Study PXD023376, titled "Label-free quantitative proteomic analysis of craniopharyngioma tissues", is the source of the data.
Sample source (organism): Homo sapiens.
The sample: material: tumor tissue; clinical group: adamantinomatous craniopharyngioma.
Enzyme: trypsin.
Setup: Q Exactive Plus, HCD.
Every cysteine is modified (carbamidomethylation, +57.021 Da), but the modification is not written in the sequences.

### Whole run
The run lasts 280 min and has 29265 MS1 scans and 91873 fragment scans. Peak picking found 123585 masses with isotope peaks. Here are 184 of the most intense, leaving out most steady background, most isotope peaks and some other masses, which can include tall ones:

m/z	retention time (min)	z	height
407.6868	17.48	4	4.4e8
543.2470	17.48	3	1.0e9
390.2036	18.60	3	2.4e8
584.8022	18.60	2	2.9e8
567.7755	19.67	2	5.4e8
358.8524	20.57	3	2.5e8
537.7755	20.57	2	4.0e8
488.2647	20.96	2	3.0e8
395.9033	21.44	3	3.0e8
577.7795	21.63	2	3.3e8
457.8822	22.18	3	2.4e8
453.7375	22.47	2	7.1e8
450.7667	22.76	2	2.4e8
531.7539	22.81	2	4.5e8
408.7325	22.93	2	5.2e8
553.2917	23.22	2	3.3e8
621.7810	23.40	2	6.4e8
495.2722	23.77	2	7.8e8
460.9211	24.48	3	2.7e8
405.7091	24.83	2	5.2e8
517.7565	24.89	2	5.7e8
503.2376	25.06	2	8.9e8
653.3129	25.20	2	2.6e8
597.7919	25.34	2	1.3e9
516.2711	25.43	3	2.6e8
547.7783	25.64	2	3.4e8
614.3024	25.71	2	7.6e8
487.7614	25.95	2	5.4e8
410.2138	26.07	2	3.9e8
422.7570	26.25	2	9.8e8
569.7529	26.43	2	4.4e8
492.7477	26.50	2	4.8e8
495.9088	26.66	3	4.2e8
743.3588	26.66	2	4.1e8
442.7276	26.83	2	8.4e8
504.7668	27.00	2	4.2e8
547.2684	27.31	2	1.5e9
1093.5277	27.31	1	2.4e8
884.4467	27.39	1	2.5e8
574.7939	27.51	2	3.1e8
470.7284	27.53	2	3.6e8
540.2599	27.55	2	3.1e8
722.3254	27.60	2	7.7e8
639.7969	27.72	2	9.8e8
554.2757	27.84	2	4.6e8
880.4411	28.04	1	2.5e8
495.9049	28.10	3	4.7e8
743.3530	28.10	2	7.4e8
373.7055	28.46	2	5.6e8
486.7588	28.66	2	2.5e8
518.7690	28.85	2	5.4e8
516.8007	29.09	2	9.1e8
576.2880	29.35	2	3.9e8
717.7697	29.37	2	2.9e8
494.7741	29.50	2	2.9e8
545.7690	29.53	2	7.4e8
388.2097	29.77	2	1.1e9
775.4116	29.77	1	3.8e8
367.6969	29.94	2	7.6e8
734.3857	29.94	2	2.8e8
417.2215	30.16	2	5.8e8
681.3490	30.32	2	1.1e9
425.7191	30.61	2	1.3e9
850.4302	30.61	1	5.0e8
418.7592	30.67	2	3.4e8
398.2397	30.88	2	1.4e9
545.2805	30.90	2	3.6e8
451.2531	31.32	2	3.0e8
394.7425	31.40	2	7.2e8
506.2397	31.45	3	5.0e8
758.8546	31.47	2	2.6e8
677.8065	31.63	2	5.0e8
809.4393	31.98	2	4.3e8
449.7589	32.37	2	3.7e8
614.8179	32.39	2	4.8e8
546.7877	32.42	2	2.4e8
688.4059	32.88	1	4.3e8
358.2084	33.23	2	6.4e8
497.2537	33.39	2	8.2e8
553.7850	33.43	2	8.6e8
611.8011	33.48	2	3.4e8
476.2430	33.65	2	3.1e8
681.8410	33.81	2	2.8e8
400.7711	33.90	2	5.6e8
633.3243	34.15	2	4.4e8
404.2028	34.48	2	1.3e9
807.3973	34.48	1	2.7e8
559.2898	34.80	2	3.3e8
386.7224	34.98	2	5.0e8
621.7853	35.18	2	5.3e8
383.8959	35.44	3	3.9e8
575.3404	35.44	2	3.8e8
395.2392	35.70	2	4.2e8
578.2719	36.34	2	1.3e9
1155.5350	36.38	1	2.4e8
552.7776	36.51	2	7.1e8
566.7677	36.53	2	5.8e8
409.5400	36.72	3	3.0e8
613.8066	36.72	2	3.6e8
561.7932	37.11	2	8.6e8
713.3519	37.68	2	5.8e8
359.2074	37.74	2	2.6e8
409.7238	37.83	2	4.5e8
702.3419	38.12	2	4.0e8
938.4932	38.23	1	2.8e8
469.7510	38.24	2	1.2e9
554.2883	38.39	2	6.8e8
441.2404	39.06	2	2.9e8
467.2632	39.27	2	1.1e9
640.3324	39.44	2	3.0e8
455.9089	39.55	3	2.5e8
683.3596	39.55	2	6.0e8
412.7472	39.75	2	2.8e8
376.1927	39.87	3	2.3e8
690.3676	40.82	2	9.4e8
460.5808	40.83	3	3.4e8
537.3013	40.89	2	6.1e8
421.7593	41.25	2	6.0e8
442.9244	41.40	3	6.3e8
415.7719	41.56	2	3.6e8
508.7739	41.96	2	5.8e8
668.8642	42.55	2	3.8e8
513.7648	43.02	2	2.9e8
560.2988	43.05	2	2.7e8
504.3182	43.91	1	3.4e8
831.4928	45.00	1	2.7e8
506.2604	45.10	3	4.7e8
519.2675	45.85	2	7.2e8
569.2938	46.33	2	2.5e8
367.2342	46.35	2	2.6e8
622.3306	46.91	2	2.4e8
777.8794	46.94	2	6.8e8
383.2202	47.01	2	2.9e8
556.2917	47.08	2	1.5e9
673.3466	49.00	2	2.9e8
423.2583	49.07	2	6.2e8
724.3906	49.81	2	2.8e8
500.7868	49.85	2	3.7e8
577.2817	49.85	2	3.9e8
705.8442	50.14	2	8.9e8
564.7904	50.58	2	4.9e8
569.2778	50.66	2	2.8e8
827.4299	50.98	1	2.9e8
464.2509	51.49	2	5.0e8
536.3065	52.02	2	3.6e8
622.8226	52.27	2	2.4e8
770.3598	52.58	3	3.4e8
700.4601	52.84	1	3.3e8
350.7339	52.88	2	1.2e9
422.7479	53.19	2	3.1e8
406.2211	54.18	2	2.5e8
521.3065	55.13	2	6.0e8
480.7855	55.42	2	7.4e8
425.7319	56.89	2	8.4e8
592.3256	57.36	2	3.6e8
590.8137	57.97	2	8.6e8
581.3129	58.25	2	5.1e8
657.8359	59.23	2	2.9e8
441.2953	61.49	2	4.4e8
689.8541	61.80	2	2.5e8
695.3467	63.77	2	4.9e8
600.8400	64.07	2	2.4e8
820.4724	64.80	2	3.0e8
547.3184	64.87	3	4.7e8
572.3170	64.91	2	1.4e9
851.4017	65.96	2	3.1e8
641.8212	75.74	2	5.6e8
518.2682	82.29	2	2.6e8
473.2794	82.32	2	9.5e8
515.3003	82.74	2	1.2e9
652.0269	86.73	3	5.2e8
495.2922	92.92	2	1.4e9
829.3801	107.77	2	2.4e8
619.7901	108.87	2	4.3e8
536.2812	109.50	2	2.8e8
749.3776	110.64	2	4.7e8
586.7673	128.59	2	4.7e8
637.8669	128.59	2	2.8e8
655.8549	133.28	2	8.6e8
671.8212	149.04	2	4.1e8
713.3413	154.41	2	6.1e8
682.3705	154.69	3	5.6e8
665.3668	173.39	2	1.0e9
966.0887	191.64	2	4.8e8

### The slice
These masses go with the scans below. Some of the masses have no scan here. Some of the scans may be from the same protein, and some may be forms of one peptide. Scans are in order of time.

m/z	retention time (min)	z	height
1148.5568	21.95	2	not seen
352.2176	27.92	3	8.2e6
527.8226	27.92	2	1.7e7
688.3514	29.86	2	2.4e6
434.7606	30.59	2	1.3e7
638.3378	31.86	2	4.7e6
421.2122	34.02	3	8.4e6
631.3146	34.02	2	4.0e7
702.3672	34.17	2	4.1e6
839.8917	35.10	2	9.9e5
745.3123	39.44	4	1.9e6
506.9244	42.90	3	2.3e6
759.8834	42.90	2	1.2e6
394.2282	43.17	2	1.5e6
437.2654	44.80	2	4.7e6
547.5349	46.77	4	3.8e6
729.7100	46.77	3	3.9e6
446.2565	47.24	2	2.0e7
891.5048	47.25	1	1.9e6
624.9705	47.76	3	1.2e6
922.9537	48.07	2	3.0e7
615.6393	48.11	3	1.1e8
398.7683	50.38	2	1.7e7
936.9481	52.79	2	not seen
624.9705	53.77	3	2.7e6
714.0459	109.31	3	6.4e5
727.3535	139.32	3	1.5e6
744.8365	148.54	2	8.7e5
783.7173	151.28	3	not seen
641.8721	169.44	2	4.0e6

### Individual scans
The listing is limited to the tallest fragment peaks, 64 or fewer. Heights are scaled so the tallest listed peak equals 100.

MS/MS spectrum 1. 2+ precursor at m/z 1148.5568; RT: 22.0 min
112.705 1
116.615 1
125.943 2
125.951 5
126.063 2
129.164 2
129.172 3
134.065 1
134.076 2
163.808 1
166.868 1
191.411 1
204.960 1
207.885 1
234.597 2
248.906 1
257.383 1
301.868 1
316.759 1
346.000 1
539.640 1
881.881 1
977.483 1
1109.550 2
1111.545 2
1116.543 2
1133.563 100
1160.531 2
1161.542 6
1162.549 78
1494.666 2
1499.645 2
Interpretation: unidentified

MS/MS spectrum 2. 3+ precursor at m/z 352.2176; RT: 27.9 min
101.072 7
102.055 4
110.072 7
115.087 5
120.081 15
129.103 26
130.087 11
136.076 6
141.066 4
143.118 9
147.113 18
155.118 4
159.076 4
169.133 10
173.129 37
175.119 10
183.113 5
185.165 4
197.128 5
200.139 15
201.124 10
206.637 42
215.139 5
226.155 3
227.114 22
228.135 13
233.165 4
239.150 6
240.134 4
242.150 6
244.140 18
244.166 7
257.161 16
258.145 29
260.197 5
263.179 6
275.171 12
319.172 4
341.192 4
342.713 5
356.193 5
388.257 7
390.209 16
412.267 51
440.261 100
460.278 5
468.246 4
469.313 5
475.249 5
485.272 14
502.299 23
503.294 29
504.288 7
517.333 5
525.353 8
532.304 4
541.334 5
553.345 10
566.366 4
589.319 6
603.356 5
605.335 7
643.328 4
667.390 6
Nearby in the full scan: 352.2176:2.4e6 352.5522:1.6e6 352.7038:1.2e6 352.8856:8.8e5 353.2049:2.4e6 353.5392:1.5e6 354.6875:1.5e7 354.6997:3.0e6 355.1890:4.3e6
Interpretation: SRPVINIQK
ID confidence: 99%
Peaks accounted for: {"b(4)": 440.261, "a(4)": 412.267, "y(2)-NH3": 258.145, "y(1)-H2O": 129.103, "y(4)": 502.299, "b(2)-NH3": 227.114, "b(2)": 244.140, "y(1)": 147.113, "y(2)-H2O": 257.161, "y(4)-NH3": 485.272, "y(2)": 275.171, "y(1)-NH3": 130.087, "b(5)": 553.345, "a(5)": 525.353, "imm Q": 101.072, "y(3)": 388.257, "b(6)": 667.390, "internal NIQ": 356.193, "b(3)": 341.192}

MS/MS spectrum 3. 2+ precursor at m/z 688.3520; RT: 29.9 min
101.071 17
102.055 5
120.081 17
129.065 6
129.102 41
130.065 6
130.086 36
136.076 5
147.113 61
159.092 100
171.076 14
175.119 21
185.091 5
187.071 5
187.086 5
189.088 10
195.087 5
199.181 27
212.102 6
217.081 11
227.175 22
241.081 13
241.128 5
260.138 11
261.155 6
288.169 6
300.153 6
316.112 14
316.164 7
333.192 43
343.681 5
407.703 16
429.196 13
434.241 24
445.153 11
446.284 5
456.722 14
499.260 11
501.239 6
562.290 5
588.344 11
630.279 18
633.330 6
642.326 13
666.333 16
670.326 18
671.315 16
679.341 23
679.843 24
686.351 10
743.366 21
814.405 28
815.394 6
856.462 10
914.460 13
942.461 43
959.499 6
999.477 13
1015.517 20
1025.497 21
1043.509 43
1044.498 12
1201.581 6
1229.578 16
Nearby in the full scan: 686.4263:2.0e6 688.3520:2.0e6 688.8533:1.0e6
Interpretation: TRNEELAQTWK
ID confidence: 99%
Peaks accounted for: {"imm W": 159.092, "y(1)": 147.113, "b(8)": 942.461, "y(2)": 333.192, "b(9)": 1043.509, "y(1)-H2O": 129.102, "y(1)-NH3": 130.086, "b(7)": 814.405, "y(3)": 434.241, "precursor-NH3++": 679.843, "precursor-H2O++": 679.341, "b(9)-H2O": 1025.497, "b(6)": 743.366, "a(9)": 1015.517, "b(5)": 630.279, "imm Q": 101.071, "b(7)++": 407.703, "b(10)": 1229.578, "a(8)": 914.460, "y(2)-NH3": 316.164, "b(4)": 501.239, "y(5)": 633.330, "y(4)": 562.290, "imm E": 102.055, "b(2)-NH3": 241.128}

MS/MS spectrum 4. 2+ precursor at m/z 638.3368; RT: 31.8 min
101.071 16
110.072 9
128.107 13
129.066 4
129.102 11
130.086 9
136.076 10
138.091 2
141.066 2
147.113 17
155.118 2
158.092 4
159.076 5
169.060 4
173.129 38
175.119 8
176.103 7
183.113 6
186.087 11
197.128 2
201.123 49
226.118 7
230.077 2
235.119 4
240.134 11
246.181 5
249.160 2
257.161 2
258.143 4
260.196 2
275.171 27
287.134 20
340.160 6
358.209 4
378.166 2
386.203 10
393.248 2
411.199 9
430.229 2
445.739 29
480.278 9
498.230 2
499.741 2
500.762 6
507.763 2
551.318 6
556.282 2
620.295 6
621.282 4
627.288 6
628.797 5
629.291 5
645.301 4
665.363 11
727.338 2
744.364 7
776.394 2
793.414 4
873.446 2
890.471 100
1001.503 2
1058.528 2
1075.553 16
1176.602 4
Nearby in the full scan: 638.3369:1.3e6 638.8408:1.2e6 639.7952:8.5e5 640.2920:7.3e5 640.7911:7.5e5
Interpretation: VTGQPQNASFVK
ID confidence: 99%
Peaks accounted for: {"y(8)": 890.471, "b(2)": 201.123, "a(2)": 173.129, "y(8)++": 445.739, "internal TGQ": 287.134, "y(1)": 147.113, "y(10)": 1075.553, "imm Q": 101.071, "y(6)": 665.363, "y(1)-H2O": 129.102, "b(3)-H2O": 240.134, "internal GQ": 186.087, "b(4)": 386.203, "y(4)": 480.278, "y(1)-NH3": 130.086, "internal GQPQ": 411.199, "internal QP": 226.118, "y(9)-H2O++": 500.762, "internal PQN": 340.160, "b(2)-H2O": 183.113, "y(5)": 551.318, "internal TG": 159.076, "y(2)": 246.181, "y(7)": 793.414, "internal PQNASF": 645.301, "internal GQ-CO": 158.092, "b(3)": 258.143, "y(11)": 1176.602, "a(4)": 358.209, "y(3)": 393.248, "internal TG-H2O": 141.066, "y(10)-NH3": 1058.528, "internal PQNAS": 498.230, "y(9)-NH3": 1001.503, "y(8)-NH3": 873.446, "y(7)-NH3": 776.394}

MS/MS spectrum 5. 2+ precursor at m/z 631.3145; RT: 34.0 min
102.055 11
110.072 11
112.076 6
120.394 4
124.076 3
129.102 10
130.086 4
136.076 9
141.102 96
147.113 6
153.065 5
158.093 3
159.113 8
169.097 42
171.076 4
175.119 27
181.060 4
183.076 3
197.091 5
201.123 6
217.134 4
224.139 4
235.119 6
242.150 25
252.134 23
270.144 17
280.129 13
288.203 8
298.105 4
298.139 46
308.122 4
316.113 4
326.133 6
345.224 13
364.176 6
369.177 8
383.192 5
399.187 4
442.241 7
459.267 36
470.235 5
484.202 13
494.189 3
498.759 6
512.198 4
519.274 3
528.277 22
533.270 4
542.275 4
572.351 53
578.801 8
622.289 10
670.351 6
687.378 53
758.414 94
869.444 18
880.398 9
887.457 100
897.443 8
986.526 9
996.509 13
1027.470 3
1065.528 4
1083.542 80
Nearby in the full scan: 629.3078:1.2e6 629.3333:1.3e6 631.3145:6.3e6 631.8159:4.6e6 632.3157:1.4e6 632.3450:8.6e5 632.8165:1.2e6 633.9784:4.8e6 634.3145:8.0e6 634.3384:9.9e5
Interpretation: QLVESDMNGLR
ID confidence: 90%
Peaks accounted for: {"y(4)": 459.267, "y(1)": 175.119, "b(2)": 242.150, "y(3)": 345.224, "imm E": 102.055, "y(2)": 288.203, "y(4)-NH3": 442.241, "b(2)-H2O": 224.139, "y(1)-NH3": 158.093}

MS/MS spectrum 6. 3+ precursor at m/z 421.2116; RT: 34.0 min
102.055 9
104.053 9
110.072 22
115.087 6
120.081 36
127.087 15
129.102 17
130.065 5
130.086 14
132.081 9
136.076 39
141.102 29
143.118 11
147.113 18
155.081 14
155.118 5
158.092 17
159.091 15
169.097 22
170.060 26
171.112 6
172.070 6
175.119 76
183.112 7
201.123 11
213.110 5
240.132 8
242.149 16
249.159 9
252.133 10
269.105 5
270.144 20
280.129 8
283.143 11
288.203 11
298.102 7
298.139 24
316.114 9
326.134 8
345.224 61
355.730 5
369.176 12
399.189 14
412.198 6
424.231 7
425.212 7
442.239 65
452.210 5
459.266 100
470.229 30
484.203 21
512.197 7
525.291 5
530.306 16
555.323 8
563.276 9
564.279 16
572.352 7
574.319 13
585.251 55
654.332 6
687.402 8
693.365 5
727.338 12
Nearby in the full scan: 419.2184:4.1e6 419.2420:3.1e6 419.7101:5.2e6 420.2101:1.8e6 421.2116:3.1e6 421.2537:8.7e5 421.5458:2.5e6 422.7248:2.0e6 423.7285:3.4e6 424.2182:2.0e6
Same neutral mass as scan 5, in a different charge state and at about the same time. Recurring here: scan 5's b(2), y(1), y(2), y(3) and y(4).
Interpretation: QLVESDMNGLR
ID confidence: 99%
Peaks accounted for: {"y(4)": 459.266, "y(1)": 175.119, "y(4)-NH3": 442.239, "y(3)": 345.224, "y(1)-NH3": 158.092, "b(2)": 242.149, "y(2)": 288.203, "imm E": 102.055, "imm M": 104.053}

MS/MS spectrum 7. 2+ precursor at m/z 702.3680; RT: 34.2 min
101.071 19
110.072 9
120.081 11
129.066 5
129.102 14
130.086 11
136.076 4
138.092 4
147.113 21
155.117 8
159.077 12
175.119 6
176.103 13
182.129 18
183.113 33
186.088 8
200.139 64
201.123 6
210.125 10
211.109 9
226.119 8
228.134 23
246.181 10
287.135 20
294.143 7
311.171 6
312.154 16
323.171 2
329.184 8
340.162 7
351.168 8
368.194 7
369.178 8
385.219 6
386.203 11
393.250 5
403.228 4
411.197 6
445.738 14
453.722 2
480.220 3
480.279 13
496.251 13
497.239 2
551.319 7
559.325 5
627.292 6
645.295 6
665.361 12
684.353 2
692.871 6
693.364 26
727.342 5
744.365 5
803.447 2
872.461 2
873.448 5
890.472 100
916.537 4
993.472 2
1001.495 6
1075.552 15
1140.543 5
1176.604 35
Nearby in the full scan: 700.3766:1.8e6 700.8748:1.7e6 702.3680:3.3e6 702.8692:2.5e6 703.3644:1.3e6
Compared with scan 4, the neutral mass is about 128.06 Da heavier. Shared peaks include that scan's y(3), y(4), y(5), y(6), y(8), y(8)++, y(10) and y(11). Shifted by that mass: scan 4's b(2) to 329.184 (b(3) here), b(3) to 386.203 (b(4) here).
Interpretation: QVTGQPQNASFVK
ID confidence: 99%
Peaks accounted for: {"y(8)": 890.472, "a(2)": 200.139, "y(11)": 1176.604, "internal VT-H2O": 183.113, "precursor-H2O++": 693.364, "b(2)": 228.134, "y(1)": 147.113, "internal TGQ": 287.135, "a(1)": 101.071, "b(3)-NH3": 312.154, "y(10)": 1075.552, "y(8)++": 445.738, "y(1)-H2O": 129.102, "b(5)-H2O": 496.251, "y(4)": 480.279, "y(6)": 665.361, "internal TG": 159.077, "imm F": 120.081, "y(1)-NH3": 130.086, "b(4)": 386.203, "b(2)-H2O": 210.125, "y(2)": 246.181, "b(2)-NH3": 211.109, "b(3)": 329.184, "internal GQ": 186.088, "internal QP": 226.119, "b(4)-NH3": 369.178, "b(4)-H2O": 368.194, "internal PQN": 340.162, "y(5)": 551.319, "internal GQPQ": 411.197, "b(3)-H2O": 311.171, "internal VT": 201.123, "y(9)-NH3": 1001.495, "internal PQNASF": 645.295, "y(3)": 393.250, "b(11)-H2O": 1140.543, "y(8)-NH3": 873.448, "b(5)-NH3": 497.239, "b(10)-H2O": 993.472, "y(8)-H2O": 872.461}

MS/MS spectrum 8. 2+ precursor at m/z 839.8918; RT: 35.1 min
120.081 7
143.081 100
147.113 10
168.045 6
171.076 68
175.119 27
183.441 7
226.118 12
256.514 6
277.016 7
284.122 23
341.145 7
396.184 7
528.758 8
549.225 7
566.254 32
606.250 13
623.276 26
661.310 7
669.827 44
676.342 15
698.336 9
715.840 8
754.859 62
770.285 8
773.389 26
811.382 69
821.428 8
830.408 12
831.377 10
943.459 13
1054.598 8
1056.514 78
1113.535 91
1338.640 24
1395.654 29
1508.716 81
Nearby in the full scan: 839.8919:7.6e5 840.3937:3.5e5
Interpretation: GP[+15.9949]P[+15.9949]GPQGP[+15.9949]P[+15.9949]GPP[+15.9949]GPSFR
ID confidence: 70%
Peaks accounted for: {"a(2)": 143.081, "y(11)": 1113.535, "y(15)": 1508.716, "y(10)": 1056.514, "y(16)++": 811.382, "b(2)": 171.076, "y(15)++": 754.859, "y(13)++": 669.827, "b(6)": 566.254, "y(14)": 1395.654, "y(1)": 175.119, "y(7)": 773.389, "b(7)": 623.276, "y(13)": 1338.640, "b(3)": 284.122, "y(6)": 676.342, "b(7)-NH3": 606.250, "y(9)": 943.459, "internal PQ": 226.118, "y(8)": 830.408, "precursor-NH3++": 831.377, "y(14)++": 698.336, "y(10)++": 528.758, "y(13)-NH3++": 661.310, "b(6)-NH3": 549.225, "imm F": 120.081, "b(4)": 341.145, "internal P[+15.9949]GPQ": 396.184}

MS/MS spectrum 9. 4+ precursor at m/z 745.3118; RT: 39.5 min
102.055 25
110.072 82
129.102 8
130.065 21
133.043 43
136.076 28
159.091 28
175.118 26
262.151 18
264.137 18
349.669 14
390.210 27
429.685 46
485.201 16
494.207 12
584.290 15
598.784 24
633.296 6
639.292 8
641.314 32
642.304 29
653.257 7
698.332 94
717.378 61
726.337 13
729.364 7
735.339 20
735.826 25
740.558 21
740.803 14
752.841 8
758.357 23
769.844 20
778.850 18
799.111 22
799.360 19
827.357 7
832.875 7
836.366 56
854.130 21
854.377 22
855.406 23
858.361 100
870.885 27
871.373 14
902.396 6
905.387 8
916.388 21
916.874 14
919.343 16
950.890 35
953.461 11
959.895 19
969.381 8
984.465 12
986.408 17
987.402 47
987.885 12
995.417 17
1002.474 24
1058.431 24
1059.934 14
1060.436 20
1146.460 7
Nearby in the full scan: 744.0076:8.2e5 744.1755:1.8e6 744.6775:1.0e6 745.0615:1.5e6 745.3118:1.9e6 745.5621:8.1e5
Interpretation: RPSPGFSWSHGSWSDCSAECGGGHQSR as its M+2 isotope
ID confidence: 99%
Peaks accounted for: {"y(8)": 858.361, "y(7)": 698.332, "imm H": 110.072, "b(15)++": 836.366, "y(9)": 987.402, "y(8)++": 429.685, "imm C(cam)": 133.043, "b(17)-H2O++": 950.890, "y(6)": 641.314, "b(12)++": 642.304, "imm W": 159.091, "y(3)": 390.210, "y(1)": 175.118, "imm E": 102.055, "b(9)": 1002.474, "y(10)": 1058.431, "b(11)++": 598.784, "precursor-NH3++++": 740.558, "b(16)++": 916.388, "b(19)++ isotope": 1060.436, "b(14)-H2O++": 769.844, "b(13)++": 735.339, "b(17)++": 959.895, "y(4)++": 264.137, "y(2)": 262.151, "b(14)++": 778.850, "b(18)-H2O++": 986.408, "b(18)++": 995.417, "y(17)++": 919.343, "y(9)-H2O++": 485.201, "y(5)": 584.290, "precursor-NH3++++ isotope": 740.803, "y(7)++": 349.669, "b(19)++": 1059.934, "b(13)-H2O++": 726.337, "b(9)-H2O": 984.465, "y(9)++": 494.207, "y(18)++": 987.885, "y(9)-H2O": 969.381, "y(12)++": 653.257, "b(7)": 729.364, "b(15)-H2O++": 827.357, "b(12)-H2O++": 633.296}

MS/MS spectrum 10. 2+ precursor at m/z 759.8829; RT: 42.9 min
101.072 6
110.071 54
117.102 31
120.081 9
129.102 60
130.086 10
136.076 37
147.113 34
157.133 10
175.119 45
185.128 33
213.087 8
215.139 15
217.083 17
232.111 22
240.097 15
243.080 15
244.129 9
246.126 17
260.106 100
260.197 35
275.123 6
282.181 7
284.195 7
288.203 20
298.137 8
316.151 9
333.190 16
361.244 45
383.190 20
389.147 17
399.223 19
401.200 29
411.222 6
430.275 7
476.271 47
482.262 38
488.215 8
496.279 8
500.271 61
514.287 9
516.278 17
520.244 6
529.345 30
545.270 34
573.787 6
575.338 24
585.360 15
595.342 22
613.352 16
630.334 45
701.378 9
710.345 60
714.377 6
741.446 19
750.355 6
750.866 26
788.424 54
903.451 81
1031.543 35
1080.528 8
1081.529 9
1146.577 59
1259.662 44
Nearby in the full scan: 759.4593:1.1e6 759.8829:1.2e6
Interpretation: VCIDKDSGDVAALR
ID confidence: 99%
Peaks accounted for: {"b(2)": 260.106, "y(9)": 903.451, "y(13)++": 710.345, "y(11)": 1146.577, "y(8)": 788.424, "y(1)": 175.119, "y(12)++": 630.334, "y(12)": 1259.662, "y(10)": 1031.543, "internal AL": 185.128, "y(5)": 529.345, "precursor-H2O++": 750.866, "a(2)": 232.111, "y(2)": 288.203, "y(10)++": 516.278, "internal CID": 389.147, "internal AL-CO": 157.133, "internal DK": 244.129, "b(4)": 488.215, "y(4)": 430.275, "y(11)++": 573.787}

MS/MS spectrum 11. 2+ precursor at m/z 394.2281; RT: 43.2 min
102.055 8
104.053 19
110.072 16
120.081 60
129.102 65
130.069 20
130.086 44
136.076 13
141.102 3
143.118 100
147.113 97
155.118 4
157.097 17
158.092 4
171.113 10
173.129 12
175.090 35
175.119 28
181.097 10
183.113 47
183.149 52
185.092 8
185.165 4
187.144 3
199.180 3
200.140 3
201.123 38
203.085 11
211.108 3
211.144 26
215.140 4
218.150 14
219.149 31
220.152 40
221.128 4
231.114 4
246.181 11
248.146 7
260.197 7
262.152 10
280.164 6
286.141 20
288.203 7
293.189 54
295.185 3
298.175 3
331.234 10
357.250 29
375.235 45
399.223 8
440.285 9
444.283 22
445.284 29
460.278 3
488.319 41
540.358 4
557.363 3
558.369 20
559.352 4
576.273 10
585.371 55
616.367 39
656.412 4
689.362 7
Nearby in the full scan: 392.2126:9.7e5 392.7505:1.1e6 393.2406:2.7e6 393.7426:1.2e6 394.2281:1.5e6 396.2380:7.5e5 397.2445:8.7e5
Interpretation: MAPLLSR
ID confidence: 99%
Peaks accounted for: {"y(5)": 585.371, "y(5)++": 293.189, "y(3)": 375.235, "y(4)": 488.319, "a(2)": 175.090, "y(1)": 175.119, "imm M": 104.053, "b(2)": 203.085, "y(2)": 262.152, "y(6)": 656.412, "y(1)-NH3": 158.092}

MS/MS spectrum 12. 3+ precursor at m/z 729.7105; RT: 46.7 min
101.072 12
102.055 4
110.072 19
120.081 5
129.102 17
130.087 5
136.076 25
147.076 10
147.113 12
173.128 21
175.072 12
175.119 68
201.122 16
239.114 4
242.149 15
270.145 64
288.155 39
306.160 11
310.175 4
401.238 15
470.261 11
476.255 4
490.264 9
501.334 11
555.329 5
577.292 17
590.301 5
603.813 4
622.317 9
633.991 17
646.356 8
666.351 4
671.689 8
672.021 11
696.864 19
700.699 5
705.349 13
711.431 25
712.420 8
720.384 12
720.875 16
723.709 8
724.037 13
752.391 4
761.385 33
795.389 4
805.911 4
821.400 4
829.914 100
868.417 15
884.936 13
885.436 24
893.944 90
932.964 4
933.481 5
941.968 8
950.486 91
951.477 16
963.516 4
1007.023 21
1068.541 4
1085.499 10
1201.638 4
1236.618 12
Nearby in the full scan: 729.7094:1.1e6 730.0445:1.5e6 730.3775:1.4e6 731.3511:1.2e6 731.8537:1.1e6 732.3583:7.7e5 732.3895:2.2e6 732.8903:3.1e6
Interpretation: SSILQHERPASLYQSSIDR
ID confidence: 99%
Peaks accounted for: {"y(14)++": 829.914, "y(16)++": 950.486, "y(15)++": 893.944, "y(1)": 175.119, "b(3)-H2O": 270.145, "b(3)": 288.155, "y(13)++": 761.385, "imm Y": 136.076, "y(15)-NH3++": 885.436, "internal SI-CO": 173.128, "imm H": 110.072, "y(12)++": 696.864, "y(16)+++": 633.991, "y(5)": 577.292, "internal SI": 201.122, "y(7)": 868.417, "internal LQ": 242.149, "b(4)": 401.238, "precursor-NH3+++": 724.037, "y(15)-H2O++": 884.936, "y(6)": 705.349, "imm Q": 101.072, "b(2)": 175.072, "y(11)": 1236.618, "y(17)+++ isotope": 672.021, "a(2)": 147.076, "y(4)": 490.264, "y(16)-NH3++": 941.968, "y(17)+++": 671.689, "precursor-H2O+++": 723.709, "y(18)+++": 700.699, "b(8)-H2O": 933.481, "b(11)++": 603.813, "b(6)": 666.351, "b(8)++": 476.255, "b(7)": 795.389, "y(14)-NH3++": 821.400, "b(14)++": 805.911, "y(13)-H2O++": 752.391, "y(9)": 1068.541, "imm E": 102.055}

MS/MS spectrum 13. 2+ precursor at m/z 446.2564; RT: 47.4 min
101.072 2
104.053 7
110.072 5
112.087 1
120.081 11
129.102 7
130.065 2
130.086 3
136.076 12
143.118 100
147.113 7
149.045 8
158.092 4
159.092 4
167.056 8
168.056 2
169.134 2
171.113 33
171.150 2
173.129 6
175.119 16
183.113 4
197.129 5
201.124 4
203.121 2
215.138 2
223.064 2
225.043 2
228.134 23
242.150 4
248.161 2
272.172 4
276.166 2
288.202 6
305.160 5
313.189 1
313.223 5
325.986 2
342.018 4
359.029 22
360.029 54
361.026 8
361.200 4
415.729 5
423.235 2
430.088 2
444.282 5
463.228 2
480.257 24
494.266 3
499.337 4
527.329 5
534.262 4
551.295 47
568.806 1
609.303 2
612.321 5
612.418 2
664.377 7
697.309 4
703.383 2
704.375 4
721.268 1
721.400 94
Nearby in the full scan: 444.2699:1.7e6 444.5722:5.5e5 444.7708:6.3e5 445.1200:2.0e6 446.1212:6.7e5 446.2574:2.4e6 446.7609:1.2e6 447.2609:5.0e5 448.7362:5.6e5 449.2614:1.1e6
Interpretation: AVGLAGTFR
ID confidence: 99%
Peaks accounted for: {"a(2)": 143.118, "y(7)": 721.400, "y(5)": 551.295, "b(2)": 171.113, "y(4)": 480.257, "b(3)": 228.134, "y(1)": 175.119, "imm F": 120.081, "y(6)": 664.377, "y(2)-NH3": 305.160, "y(5)-NH3": 534.262, "y(7)++": 361.200, "internal GLA": 242.150, "y(1)-NH3": 158.092, "y(7)-NH3": 704.375, "y(7)-H2O": 703.383, "y(4)-NH3": 463.228, "y(3)": 423.235, "imm R-NH3": 112.087}

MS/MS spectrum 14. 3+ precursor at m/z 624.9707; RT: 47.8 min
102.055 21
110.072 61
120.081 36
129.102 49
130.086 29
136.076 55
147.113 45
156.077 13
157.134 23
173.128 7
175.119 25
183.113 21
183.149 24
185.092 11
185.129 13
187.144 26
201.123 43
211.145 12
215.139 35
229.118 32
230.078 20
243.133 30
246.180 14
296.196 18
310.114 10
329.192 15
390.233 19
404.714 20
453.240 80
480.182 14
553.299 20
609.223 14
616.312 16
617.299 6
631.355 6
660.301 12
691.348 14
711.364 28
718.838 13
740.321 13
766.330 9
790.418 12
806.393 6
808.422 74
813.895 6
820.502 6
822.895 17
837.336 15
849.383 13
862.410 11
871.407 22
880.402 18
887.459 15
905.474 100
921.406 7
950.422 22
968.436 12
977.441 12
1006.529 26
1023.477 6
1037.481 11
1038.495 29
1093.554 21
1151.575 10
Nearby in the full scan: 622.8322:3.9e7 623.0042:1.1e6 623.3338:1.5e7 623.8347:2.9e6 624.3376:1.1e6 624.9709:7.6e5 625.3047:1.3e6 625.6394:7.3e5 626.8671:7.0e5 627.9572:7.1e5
Interpretation: LSLEGDHS[+27.9949]TPPSAYGSVK
ID confidence: 25%
Close rivals: LS[+27.9949]LEGDHSTPPSAYGSVK, 25%
The site of the modification is ambiguous.
Peaks accounted for, taking the likeliest candidate: {"y(9)": 905.474, "y(9)++": 453.240, "y(8)": 808.422, "imm H": 110.072, "imm Y": 136.076, "y(1)-H2O": 129.102, "y(1)": 147.113, "b(2)": 201.123, "internal LE-CO": 215.139, "internal LE": 243.133, "y(1)-NH3": 130.086, "y(7)": 711.364, "y(10)": 1006.529, "y(17)-H2O++": 871.407, "b(9)-H2O": 950.422, "b(2)-H2O": 183.113, "imm E": 102.055, "y(5)": 553.299, "y(8)++": 404.714, "y(4)": 390.233, "y(17)++": 880.402, "b(3)-H2O": 296.196, "y(9)-H2O": 887.459, "y(2)": 246.180, "b(8)-H2O": 849.383, "b(9)": 968.436, "y(8)-H2O": 790.418, "internal PS": 185.092, "internal GDH": 310.114, "a(2)": 173.128}

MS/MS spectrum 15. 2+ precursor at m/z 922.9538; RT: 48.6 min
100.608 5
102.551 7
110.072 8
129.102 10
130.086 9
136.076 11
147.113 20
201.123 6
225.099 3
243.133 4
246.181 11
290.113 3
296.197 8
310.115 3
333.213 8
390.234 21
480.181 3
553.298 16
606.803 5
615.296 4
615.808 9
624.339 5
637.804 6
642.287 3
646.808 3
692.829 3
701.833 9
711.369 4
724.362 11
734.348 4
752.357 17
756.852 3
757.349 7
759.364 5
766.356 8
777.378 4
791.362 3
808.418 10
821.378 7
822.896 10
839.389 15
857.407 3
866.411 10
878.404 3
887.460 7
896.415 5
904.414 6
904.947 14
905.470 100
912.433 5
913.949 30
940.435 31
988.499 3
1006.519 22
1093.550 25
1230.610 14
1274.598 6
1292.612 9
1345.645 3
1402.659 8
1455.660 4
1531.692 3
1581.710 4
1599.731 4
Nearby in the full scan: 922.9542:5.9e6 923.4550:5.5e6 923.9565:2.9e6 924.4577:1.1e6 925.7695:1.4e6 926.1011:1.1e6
Interpretation: LSLEGDHSTPPSAYGSVK
ID confidence: 99%
Peaks accounted for: {"y(9)": 905.470, "b(9)": 940.435, "precursor-H2O++": 913.949, "y(11)": 1093.550, "y(10)": 1006.519, "y(4)": 390.234, "y(1)": 147.113, "b(7)": 752.357, "y(5)": 553.298, "b(8)": 839.389, "y(12)": 1230.610, "a(7)": 724.362, "y(2)": 246.181, "imm Y": 136.076, "y(17)++": 866.411, "y(8)": 808.418, "y(16)++": 822.896, "y(1)-H2O": 129.102, "y(1)-NH3": 130.086, "y(14)++": 701.833, "b(13)": 1292.612, "y(12)++": 615.808, "b(3)-H2O": 296.197, "y(15)++": 766.356, "y(14)": 1402.659, "imm H": 110.072, "y(3)": 333.213, "b(8)-H2O": 821.378, "y(15)-H2O++": 757.349, "y(9)-H2O": 887.460, "b(2)": 201.123, "b(13)-H2O++": 637.804, "b(13)-H2O": 1274.598, "y(6)": 624.339, "y(12)-H2O++": 606.803, "b(16)-H2O": 1581.710, "b(16)": 1599.731, "internal LE": 243.133, "y(7)": 711.369, "b(6)": 615.296, "b(7)-H2O": 734.348, "y(13)": 1345.645, "internal GDH": 310.115, "internal HS": 225.099, "b(15)++": 756.852, "y(15)": 1531.692, "b(13)++": 646.808, "y(17)-H2O++": 857.407, "y(14)-H2O++": 692.829, "b(16)-H2O++": 791.362}

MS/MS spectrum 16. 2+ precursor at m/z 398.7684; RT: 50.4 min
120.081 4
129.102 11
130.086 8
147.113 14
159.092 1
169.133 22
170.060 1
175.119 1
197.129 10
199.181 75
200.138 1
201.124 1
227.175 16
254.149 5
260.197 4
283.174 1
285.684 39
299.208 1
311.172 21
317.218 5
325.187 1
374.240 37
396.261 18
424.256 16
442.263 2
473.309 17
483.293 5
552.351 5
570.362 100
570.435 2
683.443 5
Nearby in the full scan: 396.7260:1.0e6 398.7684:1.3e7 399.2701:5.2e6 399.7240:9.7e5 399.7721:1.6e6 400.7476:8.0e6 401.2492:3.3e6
Interpretation: ILPVGGIK
ID confidence: 98%
Peaks accounted for: {"y(6)": 570.362, "a(2)": 199.181, "y(6)++": 285.684, "y(4)": 374.240, "internal PV-CO": 169.133, "internal PVGG": 311.172, "y(5)": 473.309, "b(2)": 227.175, "internal PVGGI": 424.256, "y(1)": 147.113, "y(1)-H2O": 129.102, "internal PV": 197.129, "y(1)-NH3": 130.086, "y(3)": 317.218, "y(7)": 683.443, "internal PVG": 254.149, "y(2)": 260.197, "y(3)-H2O": 299.208}

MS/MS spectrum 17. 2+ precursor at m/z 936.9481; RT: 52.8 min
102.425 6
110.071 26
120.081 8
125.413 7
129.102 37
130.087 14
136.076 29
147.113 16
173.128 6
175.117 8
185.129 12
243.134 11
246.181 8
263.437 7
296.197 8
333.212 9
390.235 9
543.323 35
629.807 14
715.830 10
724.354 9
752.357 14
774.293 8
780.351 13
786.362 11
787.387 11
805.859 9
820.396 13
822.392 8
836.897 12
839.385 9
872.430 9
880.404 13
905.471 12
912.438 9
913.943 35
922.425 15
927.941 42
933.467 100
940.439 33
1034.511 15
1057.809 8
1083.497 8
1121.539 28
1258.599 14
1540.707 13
Compared with scan 15, the neutral mass is about 27.99 Da heavier. Shared peaks include scan 15's b(7), b(8), b(9), y(1), y(2), y(3) and y(4). Shifted by that mass, divided by the ion's charge: that scan's y(9) to 933.467, y(10) to 1034.511, y(11) to 1121.539, y(12) to 1258.599, y(12)++ to 629.807.
Interpretation: LSLEGDHSTPPS[+27.9949]AYGSVK
ID confidence: 80%
Peaks accounted for: {"y(9)": 933.467, "precursor-H2O++": 927.941, "y(1)-H2O": 129.102, "b(9)": 940.439, "imm Y": 136.076, "y(11)": 1121.539, "imm H": 110.071, "y(1)": 147.113, "y(10)": 1034.511, "b(9)-H2O": 922.425, "y(1)-NH3": 130.087, "y(12)": 1258.599, "y(12)++": 629.807, "b(7)": 752.357, "y(17)++": 880.404, "b(15)": 1540.707, "y(15)++": 780.351, "y(16)++": 836.897, "internal LE": 243.134, "y(14)++": 715.830, "b(8)": 839.385, "y(4)": 390.235, "a(9)": 912.438, "y(3)": 333.212, "y(2)": 246.181, "b(3)-H2O": 296.197, "a(2)": 173.128}

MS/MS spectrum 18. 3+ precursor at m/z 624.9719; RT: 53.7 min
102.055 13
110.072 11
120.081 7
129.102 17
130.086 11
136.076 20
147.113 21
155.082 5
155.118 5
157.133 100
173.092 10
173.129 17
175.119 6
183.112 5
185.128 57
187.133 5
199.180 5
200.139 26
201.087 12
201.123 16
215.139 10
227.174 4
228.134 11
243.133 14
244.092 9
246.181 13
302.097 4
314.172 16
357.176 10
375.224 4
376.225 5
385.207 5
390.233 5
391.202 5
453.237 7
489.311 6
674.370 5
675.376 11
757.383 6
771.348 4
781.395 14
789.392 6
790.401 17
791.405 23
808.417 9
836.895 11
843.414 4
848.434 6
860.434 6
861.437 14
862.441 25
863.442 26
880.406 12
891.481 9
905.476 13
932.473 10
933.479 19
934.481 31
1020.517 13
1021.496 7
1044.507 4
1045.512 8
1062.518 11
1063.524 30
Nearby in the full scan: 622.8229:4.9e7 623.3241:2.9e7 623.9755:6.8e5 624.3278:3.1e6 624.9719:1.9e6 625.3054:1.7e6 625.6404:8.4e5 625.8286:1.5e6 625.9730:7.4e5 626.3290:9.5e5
Interpretation: LSLEGDHS[+27.9949]TPPSAYGSVK
ID confidence: 25%
Close rivals: LSLEGDHST[+27.9949]PPSAYGSVK, 10%
The site of the modification is ambiguous.
Peaks accounted for, taking the likeliest candidate: {"y(8)-NH3": 791.405, "y(1)": 147.113, "imm Y": 136.076, "y(8)-H2O": 790.401, "a(2)": 173.129, "y(1)-H2O": 129.102, "b(2)": 201.123, "y(9)": 905.476, "imm E": 102.055, "y(2)": 246.181, "y(17)++": 880.406, "imm H": 110.072, "y(16)++": 836.895, "y(1)-NH3": 130.086, "y(8)": 808.417, "y(9)++": 453.237, "b(2)-H2O": 183.112, "y(4)": 390.233, "y(15)-H2O++": 771.348, "internal EGD": 302.097}

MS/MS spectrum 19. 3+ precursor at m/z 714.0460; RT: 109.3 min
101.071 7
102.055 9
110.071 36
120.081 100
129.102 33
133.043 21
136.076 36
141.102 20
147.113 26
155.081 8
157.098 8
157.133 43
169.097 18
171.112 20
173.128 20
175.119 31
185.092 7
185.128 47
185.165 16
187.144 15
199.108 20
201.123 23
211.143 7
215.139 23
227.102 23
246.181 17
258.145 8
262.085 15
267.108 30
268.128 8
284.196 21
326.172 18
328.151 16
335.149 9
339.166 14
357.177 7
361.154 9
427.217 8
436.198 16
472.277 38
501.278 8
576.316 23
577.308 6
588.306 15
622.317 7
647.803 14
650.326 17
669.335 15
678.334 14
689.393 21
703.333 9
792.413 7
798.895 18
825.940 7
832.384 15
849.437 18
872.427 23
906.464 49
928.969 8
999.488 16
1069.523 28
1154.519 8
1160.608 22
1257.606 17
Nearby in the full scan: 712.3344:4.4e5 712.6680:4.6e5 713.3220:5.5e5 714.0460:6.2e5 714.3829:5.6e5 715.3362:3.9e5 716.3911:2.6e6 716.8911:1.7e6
Interpretation: AIVLFSPDHPGLTSTSQIEK
ID confidence: 90%
Peaks accounted for: {"imm F": 120.081, "b(2)": 185.128, "a(2)": 157.133, "imm H": 110.071, "y(1)-H2O": 129.102, "y(1)": 147.113, "y(16)++": 872.427, "y(11)": 1160.608, "b(3)": 284.196, "y(15)++": 798.895, "imm E": 102.055, "y(2)-H2O": 258.145, "y(17)++": 928.969, "imm Q": 101.071, "y(7)": 792.413}

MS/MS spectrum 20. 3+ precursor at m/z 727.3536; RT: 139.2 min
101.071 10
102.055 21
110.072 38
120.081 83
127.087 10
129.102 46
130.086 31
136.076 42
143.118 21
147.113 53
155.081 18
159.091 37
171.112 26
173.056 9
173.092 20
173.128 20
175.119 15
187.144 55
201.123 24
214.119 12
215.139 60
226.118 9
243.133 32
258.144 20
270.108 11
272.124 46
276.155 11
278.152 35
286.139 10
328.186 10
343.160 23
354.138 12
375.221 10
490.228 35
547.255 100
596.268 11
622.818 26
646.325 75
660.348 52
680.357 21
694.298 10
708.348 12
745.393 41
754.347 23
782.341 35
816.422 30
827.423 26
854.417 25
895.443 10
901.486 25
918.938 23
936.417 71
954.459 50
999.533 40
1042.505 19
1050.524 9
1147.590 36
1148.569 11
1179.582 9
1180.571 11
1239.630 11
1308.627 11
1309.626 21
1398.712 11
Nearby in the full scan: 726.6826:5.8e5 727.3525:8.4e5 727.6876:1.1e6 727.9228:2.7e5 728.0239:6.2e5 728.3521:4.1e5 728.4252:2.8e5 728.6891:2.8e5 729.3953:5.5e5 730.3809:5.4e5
Interpretation: IETDHWPGPPSFAVVGPDMK
ID confidence: 99%
Peaks accounted for: {"y(5)": 547.255, "imm F": 120.081, "y(6)": 646.325, "b(8)": 936.417, "a(2)": 215.139, "y(1)": 147.113, "y(1)-H2O": 129.102, "y(7)": 745.393, "imm H": 110.072, "imm W": 159.091, "y(11)": 1147.590, "b(6)": 782.341, "y(4)": 490.228, "y(2)": 278.152, "b(2)": 243.133, "y(1)-NH3": 130.086, "y(8)": 816.422, "internal AV": 171.112, "y(12)++": 622.818, "a(6)": 754.347, "y(17)++": 918.938, "imm E": 102.055, "internal AV-CO": 143.118, "internal PG": 155.081, "internal TDH": 354.138, "y(14)": 1398.712, "b(5)": 596.268, "internal GPD": 270.108, "internal PG-CO": 127.087, "y(10)": 1050.524}

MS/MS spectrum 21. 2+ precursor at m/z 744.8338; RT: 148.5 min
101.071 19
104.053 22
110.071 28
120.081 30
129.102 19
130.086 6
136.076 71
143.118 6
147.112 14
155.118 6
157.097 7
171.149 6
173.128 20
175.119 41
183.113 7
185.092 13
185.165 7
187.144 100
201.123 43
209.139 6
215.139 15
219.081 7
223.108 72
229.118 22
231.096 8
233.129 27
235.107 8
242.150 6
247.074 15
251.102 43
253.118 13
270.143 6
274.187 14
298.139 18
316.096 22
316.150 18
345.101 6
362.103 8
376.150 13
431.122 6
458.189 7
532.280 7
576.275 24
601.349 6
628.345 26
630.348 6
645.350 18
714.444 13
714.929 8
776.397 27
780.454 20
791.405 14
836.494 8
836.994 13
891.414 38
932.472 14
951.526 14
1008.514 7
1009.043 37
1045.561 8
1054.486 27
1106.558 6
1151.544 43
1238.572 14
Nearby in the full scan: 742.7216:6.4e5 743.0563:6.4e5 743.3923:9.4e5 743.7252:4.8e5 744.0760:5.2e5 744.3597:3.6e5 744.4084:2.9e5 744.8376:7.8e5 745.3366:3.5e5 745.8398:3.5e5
Interpretation: SYSPYDMLES[+27.9949]IR
ID confidence: 85%
Peaks accounted for: {"a(2)": 223.108, "imm Y": 136.076, "b(2)": 251.102, "y(9)": 1151.544, "y(1)": 175.119, "y(7)": 891.414, "y(6)": 776.397, "y(8)": 1054.486, "y(9)++": 576.275, "imm M": 104.053, "y(5)": 645.350, "y(10)": 1238.572, "internal PYD": 376.150, "y(4)": 532.280}

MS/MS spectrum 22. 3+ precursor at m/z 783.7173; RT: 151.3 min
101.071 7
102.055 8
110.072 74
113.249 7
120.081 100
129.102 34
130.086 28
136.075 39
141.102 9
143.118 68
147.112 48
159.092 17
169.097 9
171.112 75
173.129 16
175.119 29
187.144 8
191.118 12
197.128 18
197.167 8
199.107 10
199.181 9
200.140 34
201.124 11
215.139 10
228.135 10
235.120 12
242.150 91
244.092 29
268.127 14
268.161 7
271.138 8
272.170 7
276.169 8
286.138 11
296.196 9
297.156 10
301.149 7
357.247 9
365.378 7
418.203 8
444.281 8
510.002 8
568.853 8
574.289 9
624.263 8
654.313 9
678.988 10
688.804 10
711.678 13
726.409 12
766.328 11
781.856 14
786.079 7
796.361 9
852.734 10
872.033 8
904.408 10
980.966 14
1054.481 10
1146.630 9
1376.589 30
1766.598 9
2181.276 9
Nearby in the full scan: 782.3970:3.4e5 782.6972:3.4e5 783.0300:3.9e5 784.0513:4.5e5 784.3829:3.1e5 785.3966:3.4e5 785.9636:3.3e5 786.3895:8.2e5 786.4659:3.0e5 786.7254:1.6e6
Interpretation: GIAFPTSISVN[+0.9840]NCVCHFSPLK
ID confidence: 45%
Close rivals: GIAFPTSISVNN[+0.9840]CVCHFSPLK, 40%
The site of the modification is ambiguous.
Peaks accounted for, taking the likeliest candidate: {"imm F": 120.081, "b(3)": 242.150, "b(2)": 171.112, "imm H": 110.072, "a(2)": 143.118, "y(1)": 147.112, "y(1)-H2O": 129.102, "y(11)": 1376.589, "y(1)-NH3": 130.086, "internal SI-CO": 173.129, "y(17)++": 980.966, "internal PTS-H2O": 268.127, "y(13)++": 781.856, "internal PTS": 286.138, "internal SI": 201.124, "internal PT": 199.107, "y(11)++": 688.804, "y(18)++": 1054.481, "y(3)": 357.247, "y(4)": 444.281}

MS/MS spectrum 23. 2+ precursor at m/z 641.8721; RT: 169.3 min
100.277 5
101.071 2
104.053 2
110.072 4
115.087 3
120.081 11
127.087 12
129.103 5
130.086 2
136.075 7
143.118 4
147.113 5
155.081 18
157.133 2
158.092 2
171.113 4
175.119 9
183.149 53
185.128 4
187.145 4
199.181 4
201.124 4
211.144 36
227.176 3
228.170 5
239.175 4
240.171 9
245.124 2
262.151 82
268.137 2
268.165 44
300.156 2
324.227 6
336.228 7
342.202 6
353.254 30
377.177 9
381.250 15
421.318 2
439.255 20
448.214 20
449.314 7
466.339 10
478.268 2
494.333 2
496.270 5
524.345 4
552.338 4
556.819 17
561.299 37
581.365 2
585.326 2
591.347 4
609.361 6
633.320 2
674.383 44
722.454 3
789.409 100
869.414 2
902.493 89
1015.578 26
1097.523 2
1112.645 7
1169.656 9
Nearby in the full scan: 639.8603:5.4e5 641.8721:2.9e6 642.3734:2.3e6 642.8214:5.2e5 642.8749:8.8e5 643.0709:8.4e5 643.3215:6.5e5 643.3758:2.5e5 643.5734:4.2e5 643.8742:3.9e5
Interpretation: LGPLLDILADSR
ID confidence: 99%
Peaks accounted for: {"y(7)": 789.409, "y(8)": 902.493, "y(2)": 262.151, "internal PL-CO": 183.149, "b(3)": 268.165, "y(6)": 674.383, "y(5)": 561.299, "internal PL": 211.144, "a(4)": 353.254, "y(9)": 1015.578, "internal PLLD": 439.255, "y(4)": 448.214, "internal GP": 155.081, "y(10)++": 556.819, "b(4)": 381.250, "internal GP-CO": 127.087, "a(5)": 466.339, "y(11)": 1169.656, "a(3)": 240.171, "y(1)": 175.119, "y(3)": 377.177, "b(6)": 609.361, "internal PLL": 324.227, "internal LLD": 342.202, "b(6)-H2O": 591.347, "a(2)": 143.118, "internal LL-CO": 199.181, "internal LA": 185.128, "internal PLLDI": 552.338, "b(2)": 171.113, "internal LL": 227.176, "b(5)": 494.333, "y(1)-NH3": 158.092, "y(2)-NH3": 245.124, "internal LAD": 300.156, "a(6)": 581.365, "internal LA-CO": 157.133, "y(11)++": 585.326}

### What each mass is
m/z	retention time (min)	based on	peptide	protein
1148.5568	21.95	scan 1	not assigned	-
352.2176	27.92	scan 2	SRPVINIQK	ITGA6
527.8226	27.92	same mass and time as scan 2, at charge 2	SRPVINIQK	ITGA6
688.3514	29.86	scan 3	TRNEELAQTWK	NPLOC4
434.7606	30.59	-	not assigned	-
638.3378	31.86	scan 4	VTGQPQNASFVK	TOR1AIP1
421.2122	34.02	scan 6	QLVESDMNGLR	-
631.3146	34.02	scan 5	QLVESDMNGLR	-
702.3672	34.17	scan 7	QVTGQPQNASFVK	TOR1AIP1
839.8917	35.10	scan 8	GP[+15.9949]P[+15.9949]GPQGP[+15.9949]P[+15.9949]GPP[+15.9949]GPSFR (uncertain)	COL18A1, if the peptide is right
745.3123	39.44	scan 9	RPSPGFSWSHGSWSDCSAECGGGHQSR as its M+2 isotope	PAPLN
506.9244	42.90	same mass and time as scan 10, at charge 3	VCIDKDSGDVAALR	STAT3
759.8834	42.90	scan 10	VCIDKDSGDVAALR	STAT3
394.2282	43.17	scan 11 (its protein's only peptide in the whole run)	MAPLLSR	LPAR2 (rests on one peptide)
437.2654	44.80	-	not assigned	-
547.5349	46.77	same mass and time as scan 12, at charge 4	SSILQHERPASLYQSSIDR	SORBS2
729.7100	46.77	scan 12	SSILQHERPASLYQSSIDR	SORBS2
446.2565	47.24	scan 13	AVGLAGTFR	COL18A1
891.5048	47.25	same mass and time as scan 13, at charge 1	AVGLAGTFR	COL18A1
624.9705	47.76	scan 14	LSLEGDHS[+27.9949]TPPSAYGSVK (only a guess)	ANXA2 (or a close relative), if the peptide is right
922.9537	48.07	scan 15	LSLEGDHSTPPSAYGSVK	ANXA2 (or a close relative)
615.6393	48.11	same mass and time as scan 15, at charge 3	LSLEGDHSTPPSAYGSVK	ANXA2 (or a close relative)
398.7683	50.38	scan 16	ILPVGGIK	LONP1
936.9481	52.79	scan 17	LSLEGDHSTPPS[+27.9949]AYGSVK (uncertain)	ANXA2 (or a close relative), if the peptide is right
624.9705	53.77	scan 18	LSLEGDHS[+27.9949]TPPSAYGSVK (only a guess)	ANXA2 (or a close relative), if the peptide is right
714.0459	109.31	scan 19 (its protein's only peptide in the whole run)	AIVLFSPDHPGLTSTSQIEK	NR2C2 (rests on one peptide)
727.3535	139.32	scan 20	IETDHWPGPPSFAVVGPDMK	ABLIM1
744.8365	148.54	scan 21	SYSPYDMLES[+27.9949]IR	ANXA2 (or a close relative)
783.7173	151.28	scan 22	GIAFPTSISVN[+0.9840]NCVCHFSPLK (site uncertain)	PA2G4
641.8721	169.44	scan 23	LGPLLDILADSR	MOGS

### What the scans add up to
- Scans 4 and 7: 2 peptides of Torsin-1A-interacting protein 1 (TOR1AIP1, Q5JTV8). These scans cover residues 322-334 of its 583 residues.
- Scans 15 and 21: 2 peptides of Annexin A2 (ANXA2, P07355). These scans cover residues 11-28 and 234-245 of its 339 residues. Each could also come from a close relative. Scans 14, 17 and 18 may belong here too.